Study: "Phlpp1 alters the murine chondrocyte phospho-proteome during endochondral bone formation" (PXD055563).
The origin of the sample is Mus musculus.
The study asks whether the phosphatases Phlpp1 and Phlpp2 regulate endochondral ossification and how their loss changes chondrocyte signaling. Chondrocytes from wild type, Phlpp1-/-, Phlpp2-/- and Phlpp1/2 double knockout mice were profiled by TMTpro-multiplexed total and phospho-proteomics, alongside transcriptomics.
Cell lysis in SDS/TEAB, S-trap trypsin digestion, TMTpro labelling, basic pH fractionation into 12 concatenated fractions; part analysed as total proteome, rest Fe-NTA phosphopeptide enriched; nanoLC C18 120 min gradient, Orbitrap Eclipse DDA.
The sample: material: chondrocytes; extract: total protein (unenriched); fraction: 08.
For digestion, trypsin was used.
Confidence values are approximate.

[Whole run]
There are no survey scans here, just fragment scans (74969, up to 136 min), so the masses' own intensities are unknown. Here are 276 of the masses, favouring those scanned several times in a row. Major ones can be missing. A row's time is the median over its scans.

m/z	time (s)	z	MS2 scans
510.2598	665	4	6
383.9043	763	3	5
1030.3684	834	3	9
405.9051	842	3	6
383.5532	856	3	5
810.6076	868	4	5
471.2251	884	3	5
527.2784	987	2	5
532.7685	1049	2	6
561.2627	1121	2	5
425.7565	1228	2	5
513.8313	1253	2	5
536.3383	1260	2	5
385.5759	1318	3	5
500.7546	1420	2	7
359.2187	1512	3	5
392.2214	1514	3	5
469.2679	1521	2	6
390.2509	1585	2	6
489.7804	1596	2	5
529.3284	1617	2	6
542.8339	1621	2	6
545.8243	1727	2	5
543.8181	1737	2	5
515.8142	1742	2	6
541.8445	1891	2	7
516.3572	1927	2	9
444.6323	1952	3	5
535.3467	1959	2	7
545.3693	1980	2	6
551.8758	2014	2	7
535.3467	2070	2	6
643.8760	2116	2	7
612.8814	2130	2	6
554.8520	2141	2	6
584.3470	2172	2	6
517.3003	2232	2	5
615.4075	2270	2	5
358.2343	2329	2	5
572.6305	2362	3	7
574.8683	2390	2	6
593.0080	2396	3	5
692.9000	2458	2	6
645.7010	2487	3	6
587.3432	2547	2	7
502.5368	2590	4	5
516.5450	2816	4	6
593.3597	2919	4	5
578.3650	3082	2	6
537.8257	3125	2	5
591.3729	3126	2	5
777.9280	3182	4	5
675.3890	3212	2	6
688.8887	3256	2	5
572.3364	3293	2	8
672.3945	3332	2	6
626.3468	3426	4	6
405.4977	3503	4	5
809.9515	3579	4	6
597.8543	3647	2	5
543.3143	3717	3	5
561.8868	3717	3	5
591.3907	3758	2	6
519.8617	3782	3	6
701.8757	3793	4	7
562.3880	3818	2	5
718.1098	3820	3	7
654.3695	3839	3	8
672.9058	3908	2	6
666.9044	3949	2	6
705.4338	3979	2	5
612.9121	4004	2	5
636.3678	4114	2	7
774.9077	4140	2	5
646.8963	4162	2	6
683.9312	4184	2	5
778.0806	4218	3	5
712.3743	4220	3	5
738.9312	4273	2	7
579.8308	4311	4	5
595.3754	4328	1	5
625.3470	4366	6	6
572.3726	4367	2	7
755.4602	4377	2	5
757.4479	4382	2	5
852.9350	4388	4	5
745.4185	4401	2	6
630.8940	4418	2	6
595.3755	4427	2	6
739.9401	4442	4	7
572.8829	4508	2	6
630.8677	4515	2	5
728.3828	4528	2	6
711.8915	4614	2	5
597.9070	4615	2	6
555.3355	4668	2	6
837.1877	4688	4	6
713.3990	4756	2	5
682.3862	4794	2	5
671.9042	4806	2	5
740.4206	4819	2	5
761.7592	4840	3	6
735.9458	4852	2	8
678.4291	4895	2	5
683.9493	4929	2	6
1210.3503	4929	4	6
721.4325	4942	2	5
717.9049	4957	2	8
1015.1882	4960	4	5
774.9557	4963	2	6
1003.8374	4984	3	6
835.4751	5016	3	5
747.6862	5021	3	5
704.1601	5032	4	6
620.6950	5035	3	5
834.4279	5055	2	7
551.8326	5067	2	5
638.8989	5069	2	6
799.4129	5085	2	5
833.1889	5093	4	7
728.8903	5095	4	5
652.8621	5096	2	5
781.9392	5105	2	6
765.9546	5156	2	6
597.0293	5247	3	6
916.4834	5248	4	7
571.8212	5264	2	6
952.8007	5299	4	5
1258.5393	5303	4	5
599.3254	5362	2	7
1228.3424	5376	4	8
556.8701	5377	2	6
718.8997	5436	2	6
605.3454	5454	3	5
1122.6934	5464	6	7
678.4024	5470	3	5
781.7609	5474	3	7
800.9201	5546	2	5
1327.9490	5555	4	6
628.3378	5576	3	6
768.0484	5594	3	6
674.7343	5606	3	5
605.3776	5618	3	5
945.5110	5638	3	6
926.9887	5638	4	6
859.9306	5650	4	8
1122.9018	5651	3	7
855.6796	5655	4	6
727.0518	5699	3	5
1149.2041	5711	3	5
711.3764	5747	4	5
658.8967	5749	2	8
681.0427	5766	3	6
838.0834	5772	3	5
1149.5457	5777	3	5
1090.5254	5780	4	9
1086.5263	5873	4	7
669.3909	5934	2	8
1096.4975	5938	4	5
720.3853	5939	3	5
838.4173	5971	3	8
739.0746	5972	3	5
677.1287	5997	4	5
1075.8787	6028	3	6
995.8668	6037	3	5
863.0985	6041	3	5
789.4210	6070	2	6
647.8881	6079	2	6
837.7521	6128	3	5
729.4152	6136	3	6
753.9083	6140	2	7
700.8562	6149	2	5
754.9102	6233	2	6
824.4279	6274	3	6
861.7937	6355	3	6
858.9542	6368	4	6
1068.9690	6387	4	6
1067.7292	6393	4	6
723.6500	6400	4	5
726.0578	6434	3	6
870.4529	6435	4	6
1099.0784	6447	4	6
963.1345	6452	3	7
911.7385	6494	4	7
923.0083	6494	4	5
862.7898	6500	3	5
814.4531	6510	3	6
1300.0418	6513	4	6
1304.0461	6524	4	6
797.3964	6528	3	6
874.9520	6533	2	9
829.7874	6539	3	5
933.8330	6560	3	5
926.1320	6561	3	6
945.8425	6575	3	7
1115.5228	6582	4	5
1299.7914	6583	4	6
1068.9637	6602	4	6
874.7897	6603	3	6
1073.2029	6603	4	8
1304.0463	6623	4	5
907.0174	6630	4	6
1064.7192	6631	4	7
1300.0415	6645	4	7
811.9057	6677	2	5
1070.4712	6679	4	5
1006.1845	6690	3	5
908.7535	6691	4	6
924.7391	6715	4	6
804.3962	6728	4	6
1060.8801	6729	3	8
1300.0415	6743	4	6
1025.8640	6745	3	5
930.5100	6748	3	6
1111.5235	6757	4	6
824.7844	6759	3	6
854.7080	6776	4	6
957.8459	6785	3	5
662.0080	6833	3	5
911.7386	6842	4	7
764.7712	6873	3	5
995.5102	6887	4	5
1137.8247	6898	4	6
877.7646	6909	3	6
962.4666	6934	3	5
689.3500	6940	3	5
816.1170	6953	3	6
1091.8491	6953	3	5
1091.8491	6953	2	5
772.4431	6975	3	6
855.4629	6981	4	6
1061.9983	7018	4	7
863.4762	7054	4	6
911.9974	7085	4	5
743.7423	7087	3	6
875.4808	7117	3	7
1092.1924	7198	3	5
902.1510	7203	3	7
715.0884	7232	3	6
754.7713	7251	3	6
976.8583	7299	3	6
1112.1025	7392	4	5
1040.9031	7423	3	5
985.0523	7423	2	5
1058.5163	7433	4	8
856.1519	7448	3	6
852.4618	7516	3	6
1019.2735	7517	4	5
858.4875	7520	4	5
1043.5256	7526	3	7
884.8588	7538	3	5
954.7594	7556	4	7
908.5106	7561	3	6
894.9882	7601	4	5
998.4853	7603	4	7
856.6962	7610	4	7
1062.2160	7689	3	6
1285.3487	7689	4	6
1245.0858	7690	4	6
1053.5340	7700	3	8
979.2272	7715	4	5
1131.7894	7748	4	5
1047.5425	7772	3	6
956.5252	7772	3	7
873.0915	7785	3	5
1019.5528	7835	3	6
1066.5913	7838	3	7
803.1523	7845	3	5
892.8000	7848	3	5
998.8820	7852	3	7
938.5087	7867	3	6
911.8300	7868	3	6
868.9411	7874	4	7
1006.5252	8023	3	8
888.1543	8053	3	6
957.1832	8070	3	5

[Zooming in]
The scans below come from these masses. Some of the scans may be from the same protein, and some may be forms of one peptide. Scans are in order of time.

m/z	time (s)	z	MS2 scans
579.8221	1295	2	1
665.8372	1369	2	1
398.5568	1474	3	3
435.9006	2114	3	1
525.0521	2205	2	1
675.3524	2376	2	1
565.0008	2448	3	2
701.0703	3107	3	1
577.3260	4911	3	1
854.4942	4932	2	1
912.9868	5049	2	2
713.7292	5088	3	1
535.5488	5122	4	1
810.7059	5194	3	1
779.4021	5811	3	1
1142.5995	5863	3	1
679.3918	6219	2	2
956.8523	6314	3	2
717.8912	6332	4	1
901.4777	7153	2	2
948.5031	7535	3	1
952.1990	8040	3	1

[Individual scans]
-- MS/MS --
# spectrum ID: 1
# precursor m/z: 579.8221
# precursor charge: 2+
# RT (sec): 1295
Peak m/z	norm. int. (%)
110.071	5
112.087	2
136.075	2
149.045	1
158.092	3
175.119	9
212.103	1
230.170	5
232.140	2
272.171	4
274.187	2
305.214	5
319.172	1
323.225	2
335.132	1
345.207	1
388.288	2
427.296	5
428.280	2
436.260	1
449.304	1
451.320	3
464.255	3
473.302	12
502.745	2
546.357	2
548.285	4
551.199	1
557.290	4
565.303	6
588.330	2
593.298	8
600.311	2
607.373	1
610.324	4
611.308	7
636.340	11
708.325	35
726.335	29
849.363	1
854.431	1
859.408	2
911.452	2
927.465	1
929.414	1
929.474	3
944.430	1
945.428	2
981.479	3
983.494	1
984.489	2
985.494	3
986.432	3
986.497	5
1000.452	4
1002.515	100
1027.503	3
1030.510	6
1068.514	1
Possible identities: unidentified

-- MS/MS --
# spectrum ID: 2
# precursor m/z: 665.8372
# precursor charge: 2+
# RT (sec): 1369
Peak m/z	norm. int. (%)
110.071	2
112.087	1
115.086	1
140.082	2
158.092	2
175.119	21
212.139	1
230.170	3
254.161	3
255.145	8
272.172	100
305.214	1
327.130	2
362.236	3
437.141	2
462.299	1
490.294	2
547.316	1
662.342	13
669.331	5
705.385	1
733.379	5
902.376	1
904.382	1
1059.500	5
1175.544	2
Possible identities:
1) (tmtpro)-GQGDAPNDPR (confidence 99%)
Ions assigned: y2 = 272.172, y1 = 175.119, b4 = 662.342, y2-NH3 = 255.145, b8 = 1059.500, y6 = 669.331, b5 = 733.379, y2-H2O = 254.161, b1 = 362.236, internal PND = 327.130, b2 = 490.294, y1-NH3 = 158.092, cleaved tag = 305.214, a2 = 462.299, a5 = 705.385, b3 = 547.316, imm R-NH3 = 112.087

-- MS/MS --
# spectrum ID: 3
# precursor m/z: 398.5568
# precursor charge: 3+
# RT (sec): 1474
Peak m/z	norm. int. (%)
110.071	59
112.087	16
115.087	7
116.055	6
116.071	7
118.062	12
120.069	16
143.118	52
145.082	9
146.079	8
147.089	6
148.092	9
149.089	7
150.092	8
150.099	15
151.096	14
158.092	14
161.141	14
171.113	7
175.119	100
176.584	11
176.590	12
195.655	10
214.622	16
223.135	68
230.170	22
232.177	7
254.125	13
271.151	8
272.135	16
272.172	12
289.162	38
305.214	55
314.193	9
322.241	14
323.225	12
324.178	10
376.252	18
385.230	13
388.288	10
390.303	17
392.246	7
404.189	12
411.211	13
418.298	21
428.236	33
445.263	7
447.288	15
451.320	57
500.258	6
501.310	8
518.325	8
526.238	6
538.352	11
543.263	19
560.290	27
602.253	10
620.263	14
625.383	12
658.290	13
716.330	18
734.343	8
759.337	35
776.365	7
Possible identities:
1) (tmtpro)-ITDDNRR (confidence 98%)
Ions assigned: y1 = 175.119, y3++ = 223.135, cleaved tag = 305.214, y6-NH3 = 759.337, y3-NH3 = 428.236, y4 = 560.290, b1 = 418.298, y4-NH3 = 543.263, a1 = 390.303, imm R-NH3 = 112.087, y3-NH3++ = 214.622, y4-NH3++ = 272.135, y1-NH3 = 158.092, y5-NH3 = 658.290, y2-NH3 = 314.193, y6 = 776.365, y3 = 445.263

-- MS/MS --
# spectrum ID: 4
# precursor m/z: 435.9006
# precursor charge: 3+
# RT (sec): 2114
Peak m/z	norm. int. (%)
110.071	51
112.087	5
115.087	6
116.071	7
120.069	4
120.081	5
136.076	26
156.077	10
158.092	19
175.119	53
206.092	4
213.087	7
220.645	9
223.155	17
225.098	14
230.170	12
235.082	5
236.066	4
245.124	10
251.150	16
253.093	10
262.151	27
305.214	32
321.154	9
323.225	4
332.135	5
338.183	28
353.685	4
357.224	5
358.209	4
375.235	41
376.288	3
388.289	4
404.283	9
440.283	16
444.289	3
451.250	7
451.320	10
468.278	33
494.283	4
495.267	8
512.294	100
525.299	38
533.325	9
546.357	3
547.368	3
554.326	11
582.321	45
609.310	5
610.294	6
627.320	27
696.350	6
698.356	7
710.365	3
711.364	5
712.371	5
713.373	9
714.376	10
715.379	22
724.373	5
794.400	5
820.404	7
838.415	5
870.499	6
Possible identities:
1) (tmtpro)-YGGPN(deam)HISR (confidence 99%)
Ions assigned: y4 = 512.294, y1 = 175.119, imm H = 110.071, b3 = 582.321, y3 = 375.235, b2 = 525.299, b1 = 468.278, cleaved tag = 305.214, internal HIS = 338.183, y2 = 262.151, y5 = 627.320, imm Y = 136.076, y1-NH3 = 158.092, internal HI-CO = 223.155, a1 = 440.283, internal HI = 251.150, internal N(deam)H-CO = 225.098, a3 = 554.326, internal N(deam)H = 253.093, y2-NH3 = 245.124, y4-NH3 = 495.267, y8-H2O = 820.404, internal PN(deam) = 213.087, y5-NH3 = 610.294, imm R-NH3 = 112.087, y6 = 724.373, y3-H2O = 357.224, y5-H2O = 609.310, b5 = 794.400, y8 = 838.415, y6-H2O++ = 353.685, y4-H2O = 494.283, y3-NH3 = 358.209

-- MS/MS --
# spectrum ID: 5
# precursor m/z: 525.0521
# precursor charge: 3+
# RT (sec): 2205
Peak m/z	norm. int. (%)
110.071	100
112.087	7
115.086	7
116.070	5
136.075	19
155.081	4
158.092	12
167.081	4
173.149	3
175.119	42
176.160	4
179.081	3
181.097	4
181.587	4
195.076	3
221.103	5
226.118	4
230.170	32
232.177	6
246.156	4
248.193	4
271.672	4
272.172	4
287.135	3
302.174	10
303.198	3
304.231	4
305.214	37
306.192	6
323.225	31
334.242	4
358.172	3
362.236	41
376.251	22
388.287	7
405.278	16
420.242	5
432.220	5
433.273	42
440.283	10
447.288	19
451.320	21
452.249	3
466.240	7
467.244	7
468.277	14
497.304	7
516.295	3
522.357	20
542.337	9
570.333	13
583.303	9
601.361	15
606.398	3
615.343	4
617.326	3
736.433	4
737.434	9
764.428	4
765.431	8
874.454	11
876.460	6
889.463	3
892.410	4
Possible identities: no confident match

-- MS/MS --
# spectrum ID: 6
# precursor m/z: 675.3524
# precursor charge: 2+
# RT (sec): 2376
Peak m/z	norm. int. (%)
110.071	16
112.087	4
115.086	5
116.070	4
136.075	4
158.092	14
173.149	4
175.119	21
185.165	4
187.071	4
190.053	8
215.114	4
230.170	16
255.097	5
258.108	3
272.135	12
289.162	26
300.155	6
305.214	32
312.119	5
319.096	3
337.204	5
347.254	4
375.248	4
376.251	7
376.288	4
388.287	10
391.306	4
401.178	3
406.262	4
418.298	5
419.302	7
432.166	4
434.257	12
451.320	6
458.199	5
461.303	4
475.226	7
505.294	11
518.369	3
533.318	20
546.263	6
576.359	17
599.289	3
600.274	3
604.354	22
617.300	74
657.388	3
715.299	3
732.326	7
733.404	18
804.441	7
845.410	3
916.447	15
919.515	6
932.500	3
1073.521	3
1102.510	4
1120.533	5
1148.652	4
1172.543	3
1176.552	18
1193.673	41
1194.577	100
Possible identities:
1) (tmtpro)-EAIDAAGEGGR (confidence 99%)
Ions assigned: y7 = 617.300, cleaved tag = 305.214, y3 = 289.162, y1 = 175.119, b4 = 733.404, y10 = 916.447, y1-NH3 = 158.092, b1 = 434.257, y3-NH3 = 272.135, b2 = 505.294, y8 = 732.326, b5 = 804.441, y5 = 475.226, internal AID = 300.155, y6 = 546.263, y5-NH3 = 458.199, y2-NH3 = 215.114, a1 = 406.262, imm R-NH3 = 112.087, internal DAA = 258.108, y4-NH3 = 401.178, y8-NH3 = 715.299, b7 = 932.500, y7-H2O = 599.289, y7-NH3 = 600.274, y9 = 845.410

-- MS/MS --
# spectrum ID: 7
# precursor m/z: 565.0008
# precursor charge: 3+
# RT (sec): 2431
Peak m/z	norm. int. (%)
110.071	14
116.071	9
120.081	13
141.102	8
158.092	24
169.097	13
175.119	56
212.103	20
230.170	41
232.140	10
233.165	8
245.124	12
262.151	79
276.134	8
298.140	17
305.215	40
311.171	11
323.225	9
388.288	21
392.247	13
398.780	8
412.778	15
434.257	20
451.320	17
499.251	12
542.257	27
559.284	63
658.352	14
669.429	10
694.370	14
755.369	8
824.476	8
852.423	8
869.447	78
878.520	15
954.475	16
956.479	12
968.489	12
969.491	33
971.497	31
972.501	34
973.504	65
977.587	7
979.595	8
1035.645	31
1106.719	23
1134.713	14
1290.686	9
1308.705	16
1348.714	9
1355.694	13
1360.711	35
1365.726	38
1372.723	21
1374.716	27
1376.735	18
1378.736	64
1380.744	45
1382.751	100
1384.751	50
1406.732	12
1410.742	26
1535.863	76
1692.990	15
Possible identities:
1) (tmtpro)-SK(tmtpro)PNVPAESR (confidence 99%)
Ions assigned: y2 = 262.151, y8 = 869.447, y5 = 559.284, y1 = 175.119, cleaved tag = 305.215, b4 = 1035.645, y5-NH3 = 542.257, y1-NH3 = 158.092, a5 = 1106.719, internal PAE = 298.140, b2++ = 412.778, precursor = 1692.990, y6 = 658.352, b5 = 1134.713, b1 = 392.247, y2-NH3 = 245.124, internal PNV = 311.171, y7-NH3 = 755.369, y8-NH3 = 852.423

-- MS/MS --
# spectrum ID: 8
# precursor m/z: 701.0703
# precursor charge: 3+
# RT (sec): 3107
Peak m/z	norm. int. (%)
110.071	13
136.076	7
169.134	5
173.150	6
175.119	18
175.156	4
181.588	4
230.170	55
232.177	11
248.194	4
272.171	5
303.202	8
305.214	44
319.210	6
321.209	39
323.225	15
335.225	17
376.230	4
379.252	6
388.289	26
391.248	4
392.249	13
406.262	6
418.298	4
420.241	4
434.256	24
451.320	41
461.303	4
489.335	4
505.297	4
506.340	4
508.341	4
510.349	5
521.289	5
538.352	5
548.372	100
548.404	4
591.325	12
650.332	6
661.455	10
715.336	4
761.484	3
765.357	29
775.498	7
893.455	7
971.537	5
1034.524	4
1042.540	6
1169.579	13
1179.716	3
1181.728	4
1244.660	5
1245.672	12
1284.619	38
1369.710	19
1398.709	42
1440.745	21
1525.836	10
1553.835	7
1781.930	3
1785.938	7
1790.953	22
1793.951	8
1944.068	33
Possible identities:
1) (tmtpro)-ESEDK(tmtpro)ENLPK(tmtpro) (confidence 99%)
Ions assigned: y2 = 548.372, cleaved tag = 305.214, y1 = 451.320, b4 = 765.357, b1 = 434.256, b7 = 1440.745, a8 = 1525.836, y3 = 661.455, y4 = 775.498, b8 = 1553.835, a1 = 406.262, b3 = 650.332, b2 = 521.289

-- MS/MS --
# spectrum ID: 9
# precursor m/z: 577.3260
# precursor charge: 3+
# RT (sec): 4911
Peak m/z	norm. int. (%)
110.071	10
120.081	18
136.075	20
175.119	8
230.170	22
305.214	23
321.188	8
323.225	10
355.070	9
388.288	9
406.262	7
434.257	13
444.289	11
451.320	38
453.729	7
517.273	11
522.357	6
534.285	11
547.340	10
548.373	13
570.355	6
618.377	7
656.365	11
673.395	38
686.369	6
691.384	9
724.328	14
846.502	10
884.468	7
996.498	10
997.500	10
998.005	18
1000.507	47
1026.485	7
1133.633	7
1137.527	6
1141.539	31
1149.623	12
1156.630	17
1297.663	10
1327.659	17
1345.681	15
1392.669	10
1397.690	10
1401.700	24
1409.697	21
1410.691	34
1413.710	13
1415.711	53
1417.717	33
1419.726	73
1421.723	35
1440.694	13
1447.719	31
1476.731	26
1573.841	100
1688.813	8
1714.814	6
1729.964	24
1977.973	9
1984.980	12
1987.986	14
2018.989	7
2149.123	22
Possible identities: no peptide assigned

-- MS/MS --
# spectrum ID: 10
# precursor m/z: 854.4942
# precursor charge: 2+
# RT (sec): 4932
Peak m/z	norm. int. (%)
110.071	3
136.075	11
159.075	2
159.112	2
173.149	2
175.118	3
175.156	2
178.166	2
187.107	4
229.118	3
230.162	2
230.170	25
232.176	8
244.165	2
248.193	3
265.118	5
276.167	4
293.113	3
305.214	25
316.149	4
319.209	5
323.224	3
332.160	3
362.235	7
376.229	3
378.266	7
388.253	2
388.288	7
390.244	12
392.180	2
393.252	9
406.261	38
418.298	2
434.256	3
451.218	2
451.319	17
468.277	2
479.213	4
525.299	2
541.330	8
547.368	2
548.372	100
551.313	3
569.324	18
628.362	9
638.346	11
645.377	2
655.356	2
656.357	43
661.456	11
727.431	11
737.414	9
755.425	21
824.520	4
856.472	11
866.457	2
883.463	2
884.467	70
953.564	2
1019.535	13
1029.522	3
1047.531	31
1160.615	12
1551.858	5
Possible identities:
1) (tmtpro)-TYSVEYLPK(tmtpro) (confidence 99%)
Ions assigned: y2 = 548.372, b5 = 884.467, b3 = 656.357, b1 = 406.261, b6 = 1047.531, cleaved tag = 305.214, b4 = 755.425, b2 = 569.324, y1 = 451.319, a6 = 1019.535, b7 = 1160.615, y3 = 661.456, b3-H2O = 638.346, a5 = 856.472, a4 = 727.431, imm Y = 136.075, b4-H2O = 737.414, a3 = 628.362, a2 = 541.330, a1 = 378.266, internal EY-CO = 265.118, y4 = 824.520, internal SVE = 316.149, internal SV = 187.107, internal YSVE = 479.213, internal VE = 229.118, b2-H2O = 551.313, internal EY = 293.113, b6-H2O = 1029.522, b5-H2O = 866.457, internal VEY = 392.180, internal SV-CO = 159.112, y5-H2O++ = 468.277, y5 = 953.564

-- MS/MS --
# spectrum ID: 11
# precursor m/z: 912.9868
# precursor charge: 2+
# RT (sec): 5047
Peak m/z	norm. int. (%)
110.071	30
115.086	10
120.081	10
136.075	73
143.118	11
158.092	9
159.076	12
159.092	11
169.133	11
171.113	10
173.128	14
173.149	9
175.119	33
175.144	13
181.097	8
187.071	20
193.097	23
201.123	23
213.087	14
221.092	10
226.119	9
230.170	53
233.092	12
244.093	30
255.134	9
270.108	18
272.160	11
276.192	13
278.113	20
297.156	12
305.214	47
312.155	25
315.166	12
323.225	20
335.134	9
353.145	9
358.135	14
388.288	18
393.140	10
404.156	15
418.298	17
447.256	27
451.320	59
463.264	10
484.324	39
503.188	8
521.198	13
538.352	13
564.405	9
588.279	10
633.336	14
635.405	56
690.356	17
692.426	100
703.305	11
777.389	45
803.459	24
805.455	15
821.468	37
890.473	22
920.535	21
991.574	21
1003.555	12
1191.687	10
Possible identities:
1) DAGYGGISLAVEGPSK(tmtpro) (confidence 99%)
Ions assigned: y4 = 692.426, imm Y = 136.075, y1 = 451.320, y3 = 635.405, cleaved tag = 305.214, y5 = 821.468, b3 = 244.093, y5-H2O = 803.459, y6 = 920.535, y7 = 991.574, b2 = 187.071, internal GYG = 278.113, y2 = 538.352, b6 = 521.198, internal GGIS = 315.166, a2 = 159.076, internal SLA = 272.160, b8-H2O = 703.305, y9 = 1191.687, internal GYGG = 335.134, b6-H2O = 503.188

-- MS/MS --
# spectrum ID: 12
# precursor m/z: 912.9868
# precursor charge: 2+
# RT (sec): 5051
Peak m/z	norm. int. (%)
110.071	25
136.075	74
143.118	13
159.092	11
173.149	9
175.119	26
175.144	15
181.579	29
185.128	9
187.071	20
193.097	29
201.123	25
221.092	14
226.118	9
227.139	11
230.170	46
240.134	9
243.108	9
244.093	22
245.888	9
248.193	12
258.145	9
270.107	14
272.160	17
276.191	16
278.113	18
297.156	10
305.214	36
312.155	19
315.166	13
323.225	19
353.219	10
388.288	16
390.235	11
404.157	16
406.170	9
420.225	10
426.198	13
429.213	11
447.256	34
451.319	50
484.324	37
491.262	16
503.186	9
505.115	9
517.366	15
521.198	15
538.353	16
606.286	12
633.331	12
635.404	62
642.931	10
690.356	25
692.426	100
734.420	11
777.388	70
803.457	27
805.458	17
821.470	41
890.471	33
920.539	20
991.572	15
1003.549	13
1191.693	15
The same precursor as scan 11 and at about the same time. Recurring here: that scan's y1, y2, y3, y4, y5, y6, y7 and y9.
Possible identities:
1) DAGYGGISLAVEGPSK(tmtpro) (confidence 99%)
Ions assigned: y4 = 692.426, imm Y = 136.075, y3 = 635.404, y1 = 451.319, y5 = 821.470, cleaved tag = 305.214, y5-H2O = 803.457, b3 = 244.093, y6 = 920.539, b2 = 187.071, internal GYG = 278.113, internal SLA = 272.160, y2 = 538.353, y9 = 1191.693, y7 = 991.572, b6 = 521.198, internal GGIS = 315.166, internal GIS = 258.145, internal GIS-H2O = 240.134, b6-H2O = 503.186

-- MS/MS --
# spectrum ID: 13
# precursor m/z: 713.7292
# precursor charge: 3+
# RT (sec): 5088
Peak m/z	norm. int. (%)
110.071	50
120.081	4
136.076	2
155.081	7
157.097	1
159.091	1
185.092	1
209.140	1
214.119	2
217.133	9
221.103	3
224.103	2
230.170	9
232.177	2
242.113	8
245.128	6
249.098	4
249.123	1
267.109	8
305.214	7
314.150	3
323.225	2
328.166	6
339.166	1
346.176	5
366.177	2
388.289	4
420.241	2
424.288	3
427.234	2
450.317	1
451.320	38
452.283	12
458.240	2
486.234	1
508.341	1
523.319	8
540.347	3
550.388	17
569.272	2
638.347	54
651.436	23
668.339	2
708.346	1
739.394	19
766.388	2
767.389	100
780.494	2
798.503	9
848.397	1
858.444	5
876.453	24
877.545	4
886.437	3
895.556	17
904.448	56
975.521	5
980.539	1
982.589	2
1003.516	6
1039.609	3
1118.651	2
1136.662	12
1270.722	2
Possible identities:
1) (tmtpro)-FADEHVPGSPFTVK(tmtpro) (confidence 99%)
Ions assigned: b4 = 767.389, b5 = 904.448, b3 = 638.347, imm H = 110.071, y1 = 451.320, a5 = 876.453, y3 = 651.436, a4 = 739.394, y2 = 550.388, y5 = 895.556, y8 = 1136.662, b1 = 452.283, y4 = 798.503, internal PF-CO = 217.133, internal EH = 267.109, b2 = 523.319, internal PGS = 242.113, internal PG = 155.081, cleaved tag = 305.214, internal PFT-H2O = 328.166, internal PF = 245.128, b6 = 1003.516, a6 = 975.521, internal PFT = 346.176, y5-H2O = 877.545, internal EH-H2O = 249.098, imm F = 120.081, a1 = 424.288, b5-H2O = 886.437, y7 = 1039.609, internal PGS-H2O = 224.103, internal EHV = 366.177, y4-H2O = 780.494, y6 = 982.589, y8-H2O = 1118.651, internal PGSP = 339.166, internal SP = 185.092, internal PGSPF = 486.234, internal SP-CO = 157.097, internal FT = 249.123

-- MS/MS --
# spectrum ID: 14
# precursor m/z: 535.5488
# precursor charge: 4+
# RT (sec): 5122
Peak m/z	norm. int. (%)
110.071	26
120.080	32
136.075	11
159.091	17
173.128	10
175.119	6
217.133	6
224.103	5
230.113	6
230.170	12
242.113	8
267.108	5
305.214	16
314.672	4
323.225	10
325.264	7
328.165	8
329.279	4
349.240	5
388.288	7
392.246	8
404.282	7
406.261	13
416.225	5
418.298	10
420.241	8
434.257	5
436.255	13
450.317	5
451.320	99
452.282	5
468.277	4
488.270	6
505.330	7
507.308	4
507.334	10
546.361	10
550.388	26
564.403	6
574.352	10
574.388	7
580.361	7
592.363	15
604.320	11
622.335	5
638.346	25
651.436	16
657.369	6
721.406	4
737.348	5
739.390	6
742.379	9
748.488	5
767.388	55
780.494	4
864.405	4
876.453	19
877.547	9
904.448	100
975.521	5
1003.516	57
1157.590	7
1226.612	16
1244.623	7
Same neutral mass as scan 13, at another charge. Shared peaks include scan 13's b1, b3, b4, b5, b6, y1, y2 and y3.
Possible identities:
1) (tmtpro)-FADEHVPGSPFTVK(tmtpro) (confidence 99%)
Ions assigned: b5 = 904.448, y1 = 451.320, b6 = 1003.516, b4 = 767.388, imm F = 120.080, imm H = 110.071, y2 = 550.388, b3 = 638.346, a5 = 876.453, cleaved tag = 305.214, b9-H2O = 1226.612, y3 = 651.436, y5-H2O = 877.547, internal PGS = 242.113, b8 = 1157.590, b9 = 1244.623, a4 = 739.390, internal PGS-H2O = 224.103, b1 = 452.282, internal EH = 267.108, a6 = 975.521, y4-H2O = 780.494

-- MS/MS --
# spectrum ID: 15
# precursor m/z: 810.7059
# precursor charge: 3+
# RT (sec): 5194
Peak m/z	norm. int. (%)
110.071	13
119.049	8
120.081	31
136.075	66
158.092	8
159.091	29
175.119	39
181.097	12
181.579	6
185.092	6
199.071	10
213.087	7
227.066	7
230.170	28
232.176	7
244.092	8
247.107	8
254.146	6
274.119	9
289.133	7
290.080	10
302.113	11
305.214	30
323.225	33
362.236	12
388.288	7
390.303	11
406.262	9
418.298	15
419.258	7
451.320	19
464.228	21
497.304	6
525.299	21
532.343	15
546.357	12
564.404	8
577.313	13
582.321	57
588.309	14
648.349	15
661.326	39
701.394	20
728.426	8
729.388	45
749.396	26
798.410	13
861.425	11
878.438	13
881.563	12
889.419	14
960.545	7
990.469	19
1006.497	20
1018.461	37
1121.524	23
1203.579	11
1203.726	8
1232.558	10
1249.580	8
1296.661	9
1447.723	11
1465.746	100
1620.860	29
Possible identities:
1) (tmtpro)-GYGFC(cam)EYQDQETALSAMR (confidence 99%)
Ions assigned: imm Y = 136.075, b3 = 582.321, b4 = 729.388, y1 = 175.119, b6 = 1018.461, imm F = 120.081, cleaved tag = 305.214, y7 = 749.396, y10 = 1121.524, b2 = 525.299, y4 = 464.228, y9 = 1006.497, a4 = 701.394, a6 = 990.469, y6 = 648.349, b5 = 889.419, y5 = 577.313, y8 = 878.438, b1 = 362.236, a5 = 861.425, internal C(cam)E = 290.080, y11-NH3 = 1232.558, internal QD = 244.092, y11 = 1249.580, y1-NH3 = 158.092, y2-NH3 = 289.133, a2 = 497.304

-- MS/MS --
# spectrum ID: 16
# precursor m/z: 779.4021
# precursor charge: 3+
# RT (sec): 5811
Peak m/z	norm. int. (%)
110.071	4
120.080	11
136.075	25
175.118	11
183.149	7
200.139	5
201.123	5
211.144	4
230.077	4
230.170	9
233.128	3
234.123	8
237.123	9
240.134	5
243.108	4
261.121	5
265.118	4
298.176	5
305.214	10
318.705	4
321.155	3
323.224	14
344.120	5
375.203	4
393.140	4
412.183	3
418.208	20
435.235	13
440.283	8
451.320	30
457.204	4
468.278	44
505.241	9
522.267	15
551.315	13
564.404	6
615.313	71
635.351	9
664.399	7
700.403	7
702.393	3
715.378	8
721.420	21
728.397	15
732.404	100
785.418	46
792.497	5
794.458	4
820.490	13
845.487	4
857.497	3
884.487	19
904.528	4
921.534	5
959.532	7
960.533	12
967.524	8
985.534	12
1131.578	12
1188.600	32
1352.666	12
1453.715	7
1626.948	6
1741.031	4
Possible identities:
1) (tmtpro)-YM(ox)IGVTYGGDNIPLSPYR (confidence 99%)
Ions assigned: y6 = 732.404, b2 = 615.313, b4 = 785.418, b1 = 468.278, y11 = 1188.600, imm Y = 136.075, b4-CH4SO = 721.420, y3-NH3 = 418.208, b5 = 884.487, b3 = 728.397, y4 = 522.267, b5-CH4SO = 820.490, y3 = 435.235, b2-CH4SO = 551.315, y10 = 1131.578, b6 = 985.534, y1 = 175.118, cleaved tag = 305.214, y5 = 635.351, internal TY-CO = 237.123, y4-NH3 = 505.241, a1 = 440.283, b6-H2O = 967.524, y6-NH3 = 715.378, a3 = 700.403, y8 = 959.532, b3-CH4SO = 664.399, internal IP-CO = 183.149, internal VT = 201.123, internal PLS = 298.176, internal PY = 261.121, b6-CH4SO = 921.534, internal GGDN = 344.120, y7 = 845.487, internal YGGD = 393.140, internal IP = 211.144, internal DN = 230.077, internal TY = 265.118, y2-NH3 = 321.155, internal PY-CO = 233.128

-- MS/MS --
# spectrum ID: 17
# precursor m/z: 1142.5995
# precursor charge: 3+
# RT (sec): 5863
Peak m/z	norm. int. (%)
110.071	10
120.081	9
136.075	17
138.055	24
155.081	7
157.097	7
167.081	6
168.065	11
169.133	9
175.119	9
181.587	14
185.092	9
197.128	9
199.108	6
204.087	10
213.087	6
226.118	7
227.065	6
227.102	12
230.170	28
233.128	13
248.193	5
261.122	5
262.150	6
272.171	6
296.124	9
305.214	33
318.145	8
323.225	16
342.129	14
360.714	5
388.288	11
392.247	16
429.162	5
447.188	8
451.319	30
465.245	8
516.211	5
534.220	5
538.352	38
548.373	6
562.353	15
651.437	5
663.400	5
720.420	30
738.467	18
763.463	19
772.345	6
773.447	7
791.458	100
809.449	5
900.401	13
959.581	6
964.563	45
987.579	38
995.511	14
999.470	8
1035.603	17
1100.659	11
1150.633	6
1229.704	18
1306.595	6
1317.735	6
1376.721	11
Possible identities:
1) (tmtpro)-SLGTGAPVIESPYGESISPEDAPESISK(tmtpro) (confidence 99%)
Ions assigned: b6 = 791.458, y6 = 964.563, b8 = 987.579, y2 = 538.352, cleaved tag = 305.214, y1 = 451.319, b5 = 720.420, a6 = 763.463, y4 = 738.467, b10 = 1229.704, imm Y = 136.075, y7 = 1035.603, b1 = 392.247, b3 = 562.353, internal PED = 342.129, internal PY-CO = 233.128, internal PE = 227.102, y10 = 1376.721, b9 = 1100.659, internal PV-CO = 169.133, internal SP = 185.092, internal PV = 197.128, internal PYGE = 447.188, internal PYG = 318.145, b6-H2O = 773.447, internal GAP = 226.118, internal SP-CO = 157.097, y8 = 1150.633, internal PE-CO = 199.108, internal SP-H2O = 167.081, a8 = 959.581, b4 = 663.400, y3 = 651.437, internal PY = 261.122, internal PYGES = 534.220, internal SPED = 429.162

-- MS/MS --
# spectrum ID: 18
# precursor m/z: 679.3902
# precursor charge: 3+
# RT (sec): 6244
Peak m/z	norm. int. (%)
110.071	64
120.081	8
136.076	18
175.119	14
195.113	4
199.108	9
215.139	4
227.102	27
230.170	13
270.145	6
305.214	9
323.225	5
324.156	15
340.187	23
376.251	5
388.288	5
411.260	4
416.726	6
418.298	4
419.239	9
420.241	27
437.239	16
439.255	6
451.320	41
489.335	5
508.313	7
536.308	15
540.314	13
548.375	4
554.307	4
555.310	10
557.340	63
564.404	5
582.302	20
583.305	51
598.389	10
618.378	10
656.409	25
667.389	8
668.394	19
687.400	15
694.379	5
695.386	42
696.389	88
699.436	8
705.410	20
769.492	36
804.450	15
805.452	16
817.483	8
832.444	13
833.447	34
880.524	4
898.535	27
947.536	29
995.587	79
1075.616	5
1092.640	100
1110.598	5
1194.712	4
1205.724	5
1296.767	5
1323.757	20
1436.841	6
Possible identities:
1) (tmtpro)-ALESIEYVQTFK(tmtpro) (confidence 99%)
Ions assigned: y1 = 451.320, b6 = 947.536, b4 = 705.410, imm Y = 136.076, b4-H2O = 687.400, y6-H2O++ = 536.308, b3 = 618.378, y2 = 598.389, cleaved tag = 305.214, imm F = 120.081, y3 = 699.436, b2 = 489.335, b7 = 1110.598, b1 = 376.251, y11+++ = 554.307
Further peaks fit a co-eluting peptide: (tmtpro)-DYLHLPPEIVPATLR (3+, m/z 680.06): y1 = 175.119, y5 = 557.340, b2 = 583.305, y6 = 656.409, b3 = 696.389, y7 = 769.492, b4 = 833.447, y8 = 898.535, y9 = 995.587, y10 = 1092.640, y11 = 1205.724

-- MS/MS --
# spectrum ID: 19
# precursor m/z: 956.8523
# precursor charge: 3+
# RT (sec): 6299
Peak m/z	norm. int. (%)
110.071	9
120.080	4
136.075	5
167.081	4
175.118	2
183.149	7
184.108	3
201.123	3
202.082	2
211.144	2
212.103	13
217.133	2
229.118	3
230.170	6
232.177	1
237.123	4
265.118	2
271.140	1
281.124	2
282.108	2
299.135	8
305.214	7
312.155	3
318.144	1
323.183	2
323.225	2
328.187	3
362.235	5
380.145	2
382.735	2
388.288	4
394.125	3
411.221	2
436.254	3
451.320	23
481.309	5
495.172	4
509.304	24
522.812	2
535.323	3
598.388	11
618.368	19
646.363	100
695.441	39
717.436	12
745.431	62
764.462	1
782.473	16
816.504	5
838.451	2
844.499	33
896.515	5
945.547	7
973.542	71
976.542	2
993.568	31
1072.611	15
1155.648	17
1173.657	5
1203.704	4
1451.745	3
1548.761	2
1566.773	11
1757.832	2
Possible identities:
1) (tmtpro)-GFHVVEVTYDDVPIPNSPFK(tmtpro) (confidence 99%)
Ions assigned: b3 = 646.363, b6 = 973.542, b4 = 745.431, y3 = 695.441, b5 = 844.499, y6 = 993.568, b2 = 509.304, y1 = 451.320, a3 = 618.368, b8-H2O = 1155.648, y4 = 782.473, b7 = 1072.611, internal PN = 212.103, a4 = 717.436, y2 = 598.388, b11 = 1566.773, imm H = 110.071, internal PNS = 299.135, internal PI-CO = 183.149, a6 = 945.547, cleaved tag = 305.214, b1 = 362.235, a5 = 816.504, imm Y = 136.075, a2 = 481.309, b8 = 1173.657, y5 = 896.515, imm F = 120.080, internal TYDD = 495.172, internal TY-CO = 237.123, y8 = 1203.704, internal VE = 229.118, internal VT = 201.123, internal YDD = 394.125, b10 = 1451.745, internal DVP = 312.155, internal VVE = 328.187, internal PN-CO = 184.108, internal PI = 211.144, y6-NH3 = 976.542, b11-H2O = 1548.761, internal TY = 265.118, internal TYD = 380.145, internal NS = 202.082, y4-H2O++ = 382.735, internal PNS-H2O = 281.124, y4-H2O = 764.462

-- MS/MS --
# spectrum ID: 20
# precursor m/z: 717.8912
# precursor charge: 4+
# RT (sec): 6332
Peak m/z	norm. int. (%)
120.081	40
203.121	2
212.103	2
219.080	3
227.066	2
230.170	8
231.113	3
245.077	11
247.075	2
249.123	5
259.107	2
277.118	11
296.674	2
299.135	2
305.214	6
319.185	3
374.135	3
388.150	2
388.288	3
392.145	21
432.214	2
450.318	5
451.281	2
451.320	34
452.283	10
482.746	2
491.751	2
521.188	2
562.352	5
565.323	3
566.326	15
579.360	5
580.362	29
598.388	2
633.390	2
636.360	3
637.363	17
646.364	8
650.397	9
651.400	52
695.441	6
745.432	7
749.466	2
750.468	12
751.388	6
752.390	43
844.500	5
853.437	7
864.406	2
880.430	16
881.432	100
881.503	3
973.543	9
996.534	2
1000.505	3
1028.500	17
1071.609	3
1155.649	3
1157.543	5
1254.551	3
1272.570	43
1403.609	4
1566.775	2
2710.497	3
Same neutral mass as scan 19, at another charge. Shared peaks include scan 19's b3, b4, b5, b6, b11, y1, y2 and y3.
Possible identities:
1) (tmtpro)-GFHVVEVTYDDVPIPNSPFK(tmtpro) (confidence 90%)
Ions assigned: imm F = 120.081, y1 = 451.320, b6 = 973.543, b3 = 646.364, b4 = 745.432, cleaved tag = 305.214, y3 = 695.441, b5 = 844.500, b8-H2O = 1155.649, y2 = 598.388, b11 = 1566.775
Further peaks fit a co-eluting peptide: (tmtpro)-FNADEFEDMVAEK(tmtpro) (3+, m/z 718.36): b2 = 566.326, y2 = 580.362, b3 = 637.363, y3 = 651.400, y4 = 750.468, b4 = 752.390, b5 = 881.432, y5 = 881.503, y6 = 996.534, b6 = 1028.500, b7 = 1157.543, b8 = 1272.570, b9 = 1403.609

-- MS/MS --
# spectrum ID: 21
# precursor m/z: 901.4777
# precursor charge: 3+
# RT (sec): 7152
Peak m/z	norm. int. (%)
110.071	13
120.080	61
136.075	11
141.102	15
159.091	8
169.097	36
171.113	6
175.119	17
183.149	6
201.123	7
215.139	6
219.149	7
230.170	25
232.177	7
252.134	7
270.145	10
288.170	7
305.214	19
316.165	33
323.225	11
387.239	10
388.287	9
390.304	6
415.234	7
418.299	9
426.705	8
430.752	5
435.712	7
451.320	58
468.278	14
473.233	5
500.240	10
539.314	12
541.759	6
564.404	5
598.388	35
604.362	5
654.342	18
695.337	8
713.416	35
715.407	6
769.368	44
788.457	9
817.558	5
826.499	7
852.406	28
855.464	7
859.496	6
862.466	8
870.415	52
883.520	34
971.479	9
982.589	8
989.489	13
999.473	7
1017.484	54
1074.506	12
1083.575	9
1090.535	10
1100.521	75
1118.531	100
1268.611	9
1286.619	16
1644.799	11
Possible identities:
1) (tmtpro)-YADDTFTPAFVSTVGIDFK(tmtpro) (confidence 99%)
Ions assigned: b7 = 1118.531, b7-H2O = 1100.521, imm F = 120.080, y1 = 451.320, b6 = 1017.484, b5 = 870.415, b4 = 769.368, internal PA = 169.097, y2 = 598.388, y3 = 713.416, y5 = 883.520, internal PAF = 316.165, b5-H2O = 852.406, cleaved tag = 305.214, b3 = 654.342, b9 = 1286.619, internal PA-CO = 141.102, b1 = 468.278, a6 = 989.489, b2 = 539.314, imm Y = 136.075, internal TPA = 270.145, a7 = 1090.535, b9-H2O = 1268.611, y6 = 982.589, internal PAFV = 415.234, b6-H2O = 999.473, y4 = 826.499, internal TPA-H2O = 252.134, internal TV = 201.123, internal GI = 171.113

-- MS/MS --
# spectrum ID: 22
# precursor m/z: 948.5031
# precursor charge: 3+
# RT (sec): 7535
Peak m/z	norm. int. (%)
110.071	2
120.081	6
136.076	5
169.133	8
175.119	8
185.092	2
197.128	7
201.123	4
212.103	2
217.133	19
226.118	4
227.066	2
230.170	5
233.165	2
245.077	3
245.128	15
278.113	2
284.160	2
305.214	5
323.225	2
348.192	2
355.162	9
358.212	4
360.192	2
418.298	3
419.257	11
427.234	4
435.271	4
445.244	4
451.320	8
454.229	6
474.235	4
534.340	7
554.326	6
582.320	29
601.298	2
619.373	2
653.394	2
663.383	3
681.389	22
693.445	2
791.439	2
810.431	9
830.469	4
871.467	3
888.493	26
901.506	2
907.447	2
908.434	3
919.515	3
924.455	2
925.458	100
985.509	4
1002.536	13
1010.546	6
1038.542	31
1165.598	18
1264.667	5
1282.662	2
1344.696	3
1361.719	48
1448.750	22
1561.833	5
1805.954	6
Possible identities:
1) (tmtpro)-NYVEDIPFLSPVYNPQEVFIR (confidence 99%)
Ions assigned: b5 = 925.458, y11 = 1361.719, b6 = 1038.542, b2 = 582.320, y7 = 888.493, b3 = 681.389, y12 = 1448.750, internal PF-CO = 217.133, y9 = 1165.598, internal PF = 245.128, y8 = 1002.536, b1 = 419.257, b4 = 810.431, internal PQE = 355.162, internal PV-CO = 169.133, y1 = 175.119, internal PV = 197.128, y4 = 534.340, a6 = 1010.546, a2 = 554.326, imm F = 120.081, y15 = 1805.954, internal PQEV = 454.229, y13 = 1561.833, y10 = 1264.667, imm Y = 136.076, cleaved tag = 305.214, y3 = 435.271, internal IPF = 358.212, internal PQ = 226.118, internal LS = 201.123, internal PFLS = 445.244, y8-NH3 = 985.509, internal PVYN = 474.235, y5 = 663.383, b5-NH3 = 908.434, y7-NH3 = 871.467, internal ED = 245.077, y11-NH3 = 1344.696, b8 = 1282.662, a3 = 653.394, internal PQEVF = 601.298, internal SPV = 284.160, internal ED-H2O = 227.066, internal NP = 212.103, internal YN = 278.113, y6 = 791.439, b5-H2O = 907.447, internal SP = 185.092, internal FLS = 348.192, internal PVY = 360.192

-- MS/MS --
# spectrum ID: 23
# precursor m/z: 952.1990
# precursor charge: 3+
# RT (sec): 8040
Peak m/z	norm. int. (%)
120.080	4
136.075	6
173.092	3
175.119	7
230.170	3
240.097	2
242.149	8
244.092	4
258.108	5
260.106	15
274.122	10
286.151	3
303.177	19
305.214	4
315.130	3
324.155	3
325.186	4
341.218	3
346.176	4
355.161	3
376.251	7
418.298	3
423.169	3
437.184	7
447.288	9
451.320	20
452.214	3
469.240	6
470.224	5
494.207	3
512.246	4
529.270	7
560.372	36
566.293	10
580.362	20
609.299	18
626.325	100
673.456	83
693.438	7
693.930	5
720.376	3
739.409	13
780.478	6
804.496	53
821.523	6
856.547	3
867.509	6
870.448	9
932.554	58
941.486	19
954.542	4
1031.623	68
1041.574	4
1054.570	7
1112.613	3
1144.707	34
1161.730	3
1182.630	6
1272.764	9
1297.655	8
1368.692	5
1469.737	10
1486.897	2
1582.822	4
Possible identities:
1) (tmtpro)-AALIMQVLQLTADQIAMLPPEQR (confidence 99%)
Ions assigned: y5 = 626.325, b4 = 673.456, b7 = 1031.623, b6 = 932.554, b5 = 804.496, b3 = 560.372, b8 = 1144.707, y8 = 941.486, y2 = 303.177, y5-NH3 = 609.299, internal MQ = 260.106, y6 = 739.409, y13 = 1469.737, b2 = 447.288, y7 = 870.448, b9 = 1272.764, internal LQ = 242.149, y11 = 1297.655, y9 = 1054.570, b1 = 376.251, y1 = 175.119, y4 = 529.270, y10 = 1182.630, internal EQ = 258.108, y12 = 1368.692, cleaved tag = 305.214, internal DQ = 244.092, y4-NH3 = 512.246, y14 = 1582.822, internal PPE = 324.155, internal TA = 173.092, internal QVL = 341.218, internal PEQ = 355.161, internal ADQ = 315.130, internal PPEQ = 452.214, y2-NH3 = 286.151, b11 = 1486.897, internal EQ-H2O = 240.097

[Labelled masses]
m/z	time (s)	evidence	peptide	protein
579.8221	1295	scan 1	unassigned	-
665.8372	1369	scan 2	(tmtpro)-GQGDAPNDPR	a variant or close relative of Cstf2
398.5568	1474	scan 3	(tmtpro)-ITDDNRR	Flnb
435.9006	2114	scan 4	(tmtpro)-YGGPN(deam)HISR	Flnb
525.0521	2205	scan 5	unassigned	-
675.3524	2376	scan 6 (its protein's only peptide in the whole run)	(tmtpro)-EAIDAAGEGGR	Eef1akmt1 (rests on one peptide)
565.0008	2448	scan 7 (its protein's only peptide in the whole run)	(tmtpro)-SK(tmtpro)PNVPAESR	Srsf4 (rests on one peptide)
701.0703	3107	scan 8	(tmtpro)-ESEDK(tmtpro)ENLPK(tmtpro)	Ppp4r3b
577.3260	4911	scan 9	unassigned	-
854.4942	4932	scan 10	(tmtpro)-TYSVEYLPK(tmtpro)	Flnb
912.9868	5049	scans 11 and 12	DAGYGGISLAVEGPSK(tmtpro)	Flnb
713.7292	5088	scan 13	(tmtpro)-FADEHVPGSPFTVK(tmtpro)	Flnb
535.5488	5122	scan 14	(tmtpro)-FADEHVPGSPFTVK(tmtpro)	Flnb
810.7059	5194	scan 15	(tmtpro)-GYGFC(cam)EYQDQETALSAMR	Cstf2 (or a close relative)
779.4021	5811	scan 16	(tmtpro)-YM(ox)IGVTYGGDNIPLSPYR	Flnb
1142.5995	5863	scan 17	(tmtpro)-SLGTGAPVIESPYGESISPEDAPESISK(tmtpro)	Cstf2
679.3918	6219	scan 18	(tmtpro)-ALESIEYVQTFK(tmtpro)	Ppp4r3b
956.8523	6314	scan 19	(tmtpro)-GFHVVEVTYDDVPIPNSPFK(tmtpro)	Flnb
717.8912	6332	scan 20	(tmtpro)-GFHVVEVTYDDVPIPNSPFK(tmtpro)	Flnb
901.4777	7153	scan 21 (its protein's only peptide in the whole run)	(tmtpro)-YADDTFTPAFVSTVGIDFK(tmtpro)	Rab3b (rests on one peptide)
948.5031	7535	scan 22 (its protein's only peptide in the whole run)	(tmtpro)-NYVEDIPFLSPVYNPQEVFIR	Acp6 (rests on one peptide)
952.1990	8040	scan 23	(tmtpro)-AALIMQVLQLTADQIAMLPPEQR	Cstf2 (or a close relative)

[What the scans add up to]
- Scans 2, 15, 17 and 23: 4 peptides of Cleavage stimulation factor subunit 2 (Cstf2, Q8BIQ5) or of its close relatives.
- Scans 3, 4, 10, 11, 12, 13, 14, 16, 19 and 20: 7 peptides of Filamin-B (Flnb, Q80X90). These scans cover residues 314-322, 1300-1319, 1588-1605, 1908-1914, 2029-2044, 2075-2088 and 2456-2464 of its 2602 residues.
- Scans 8 and 18: 2 peptides of Serine/threonine-protein phosphatase 4 regulatory subunit 3B (Ppp4r3b, Q922R5). These scans cover residues 630-641 and 724-733 of its 820 residues.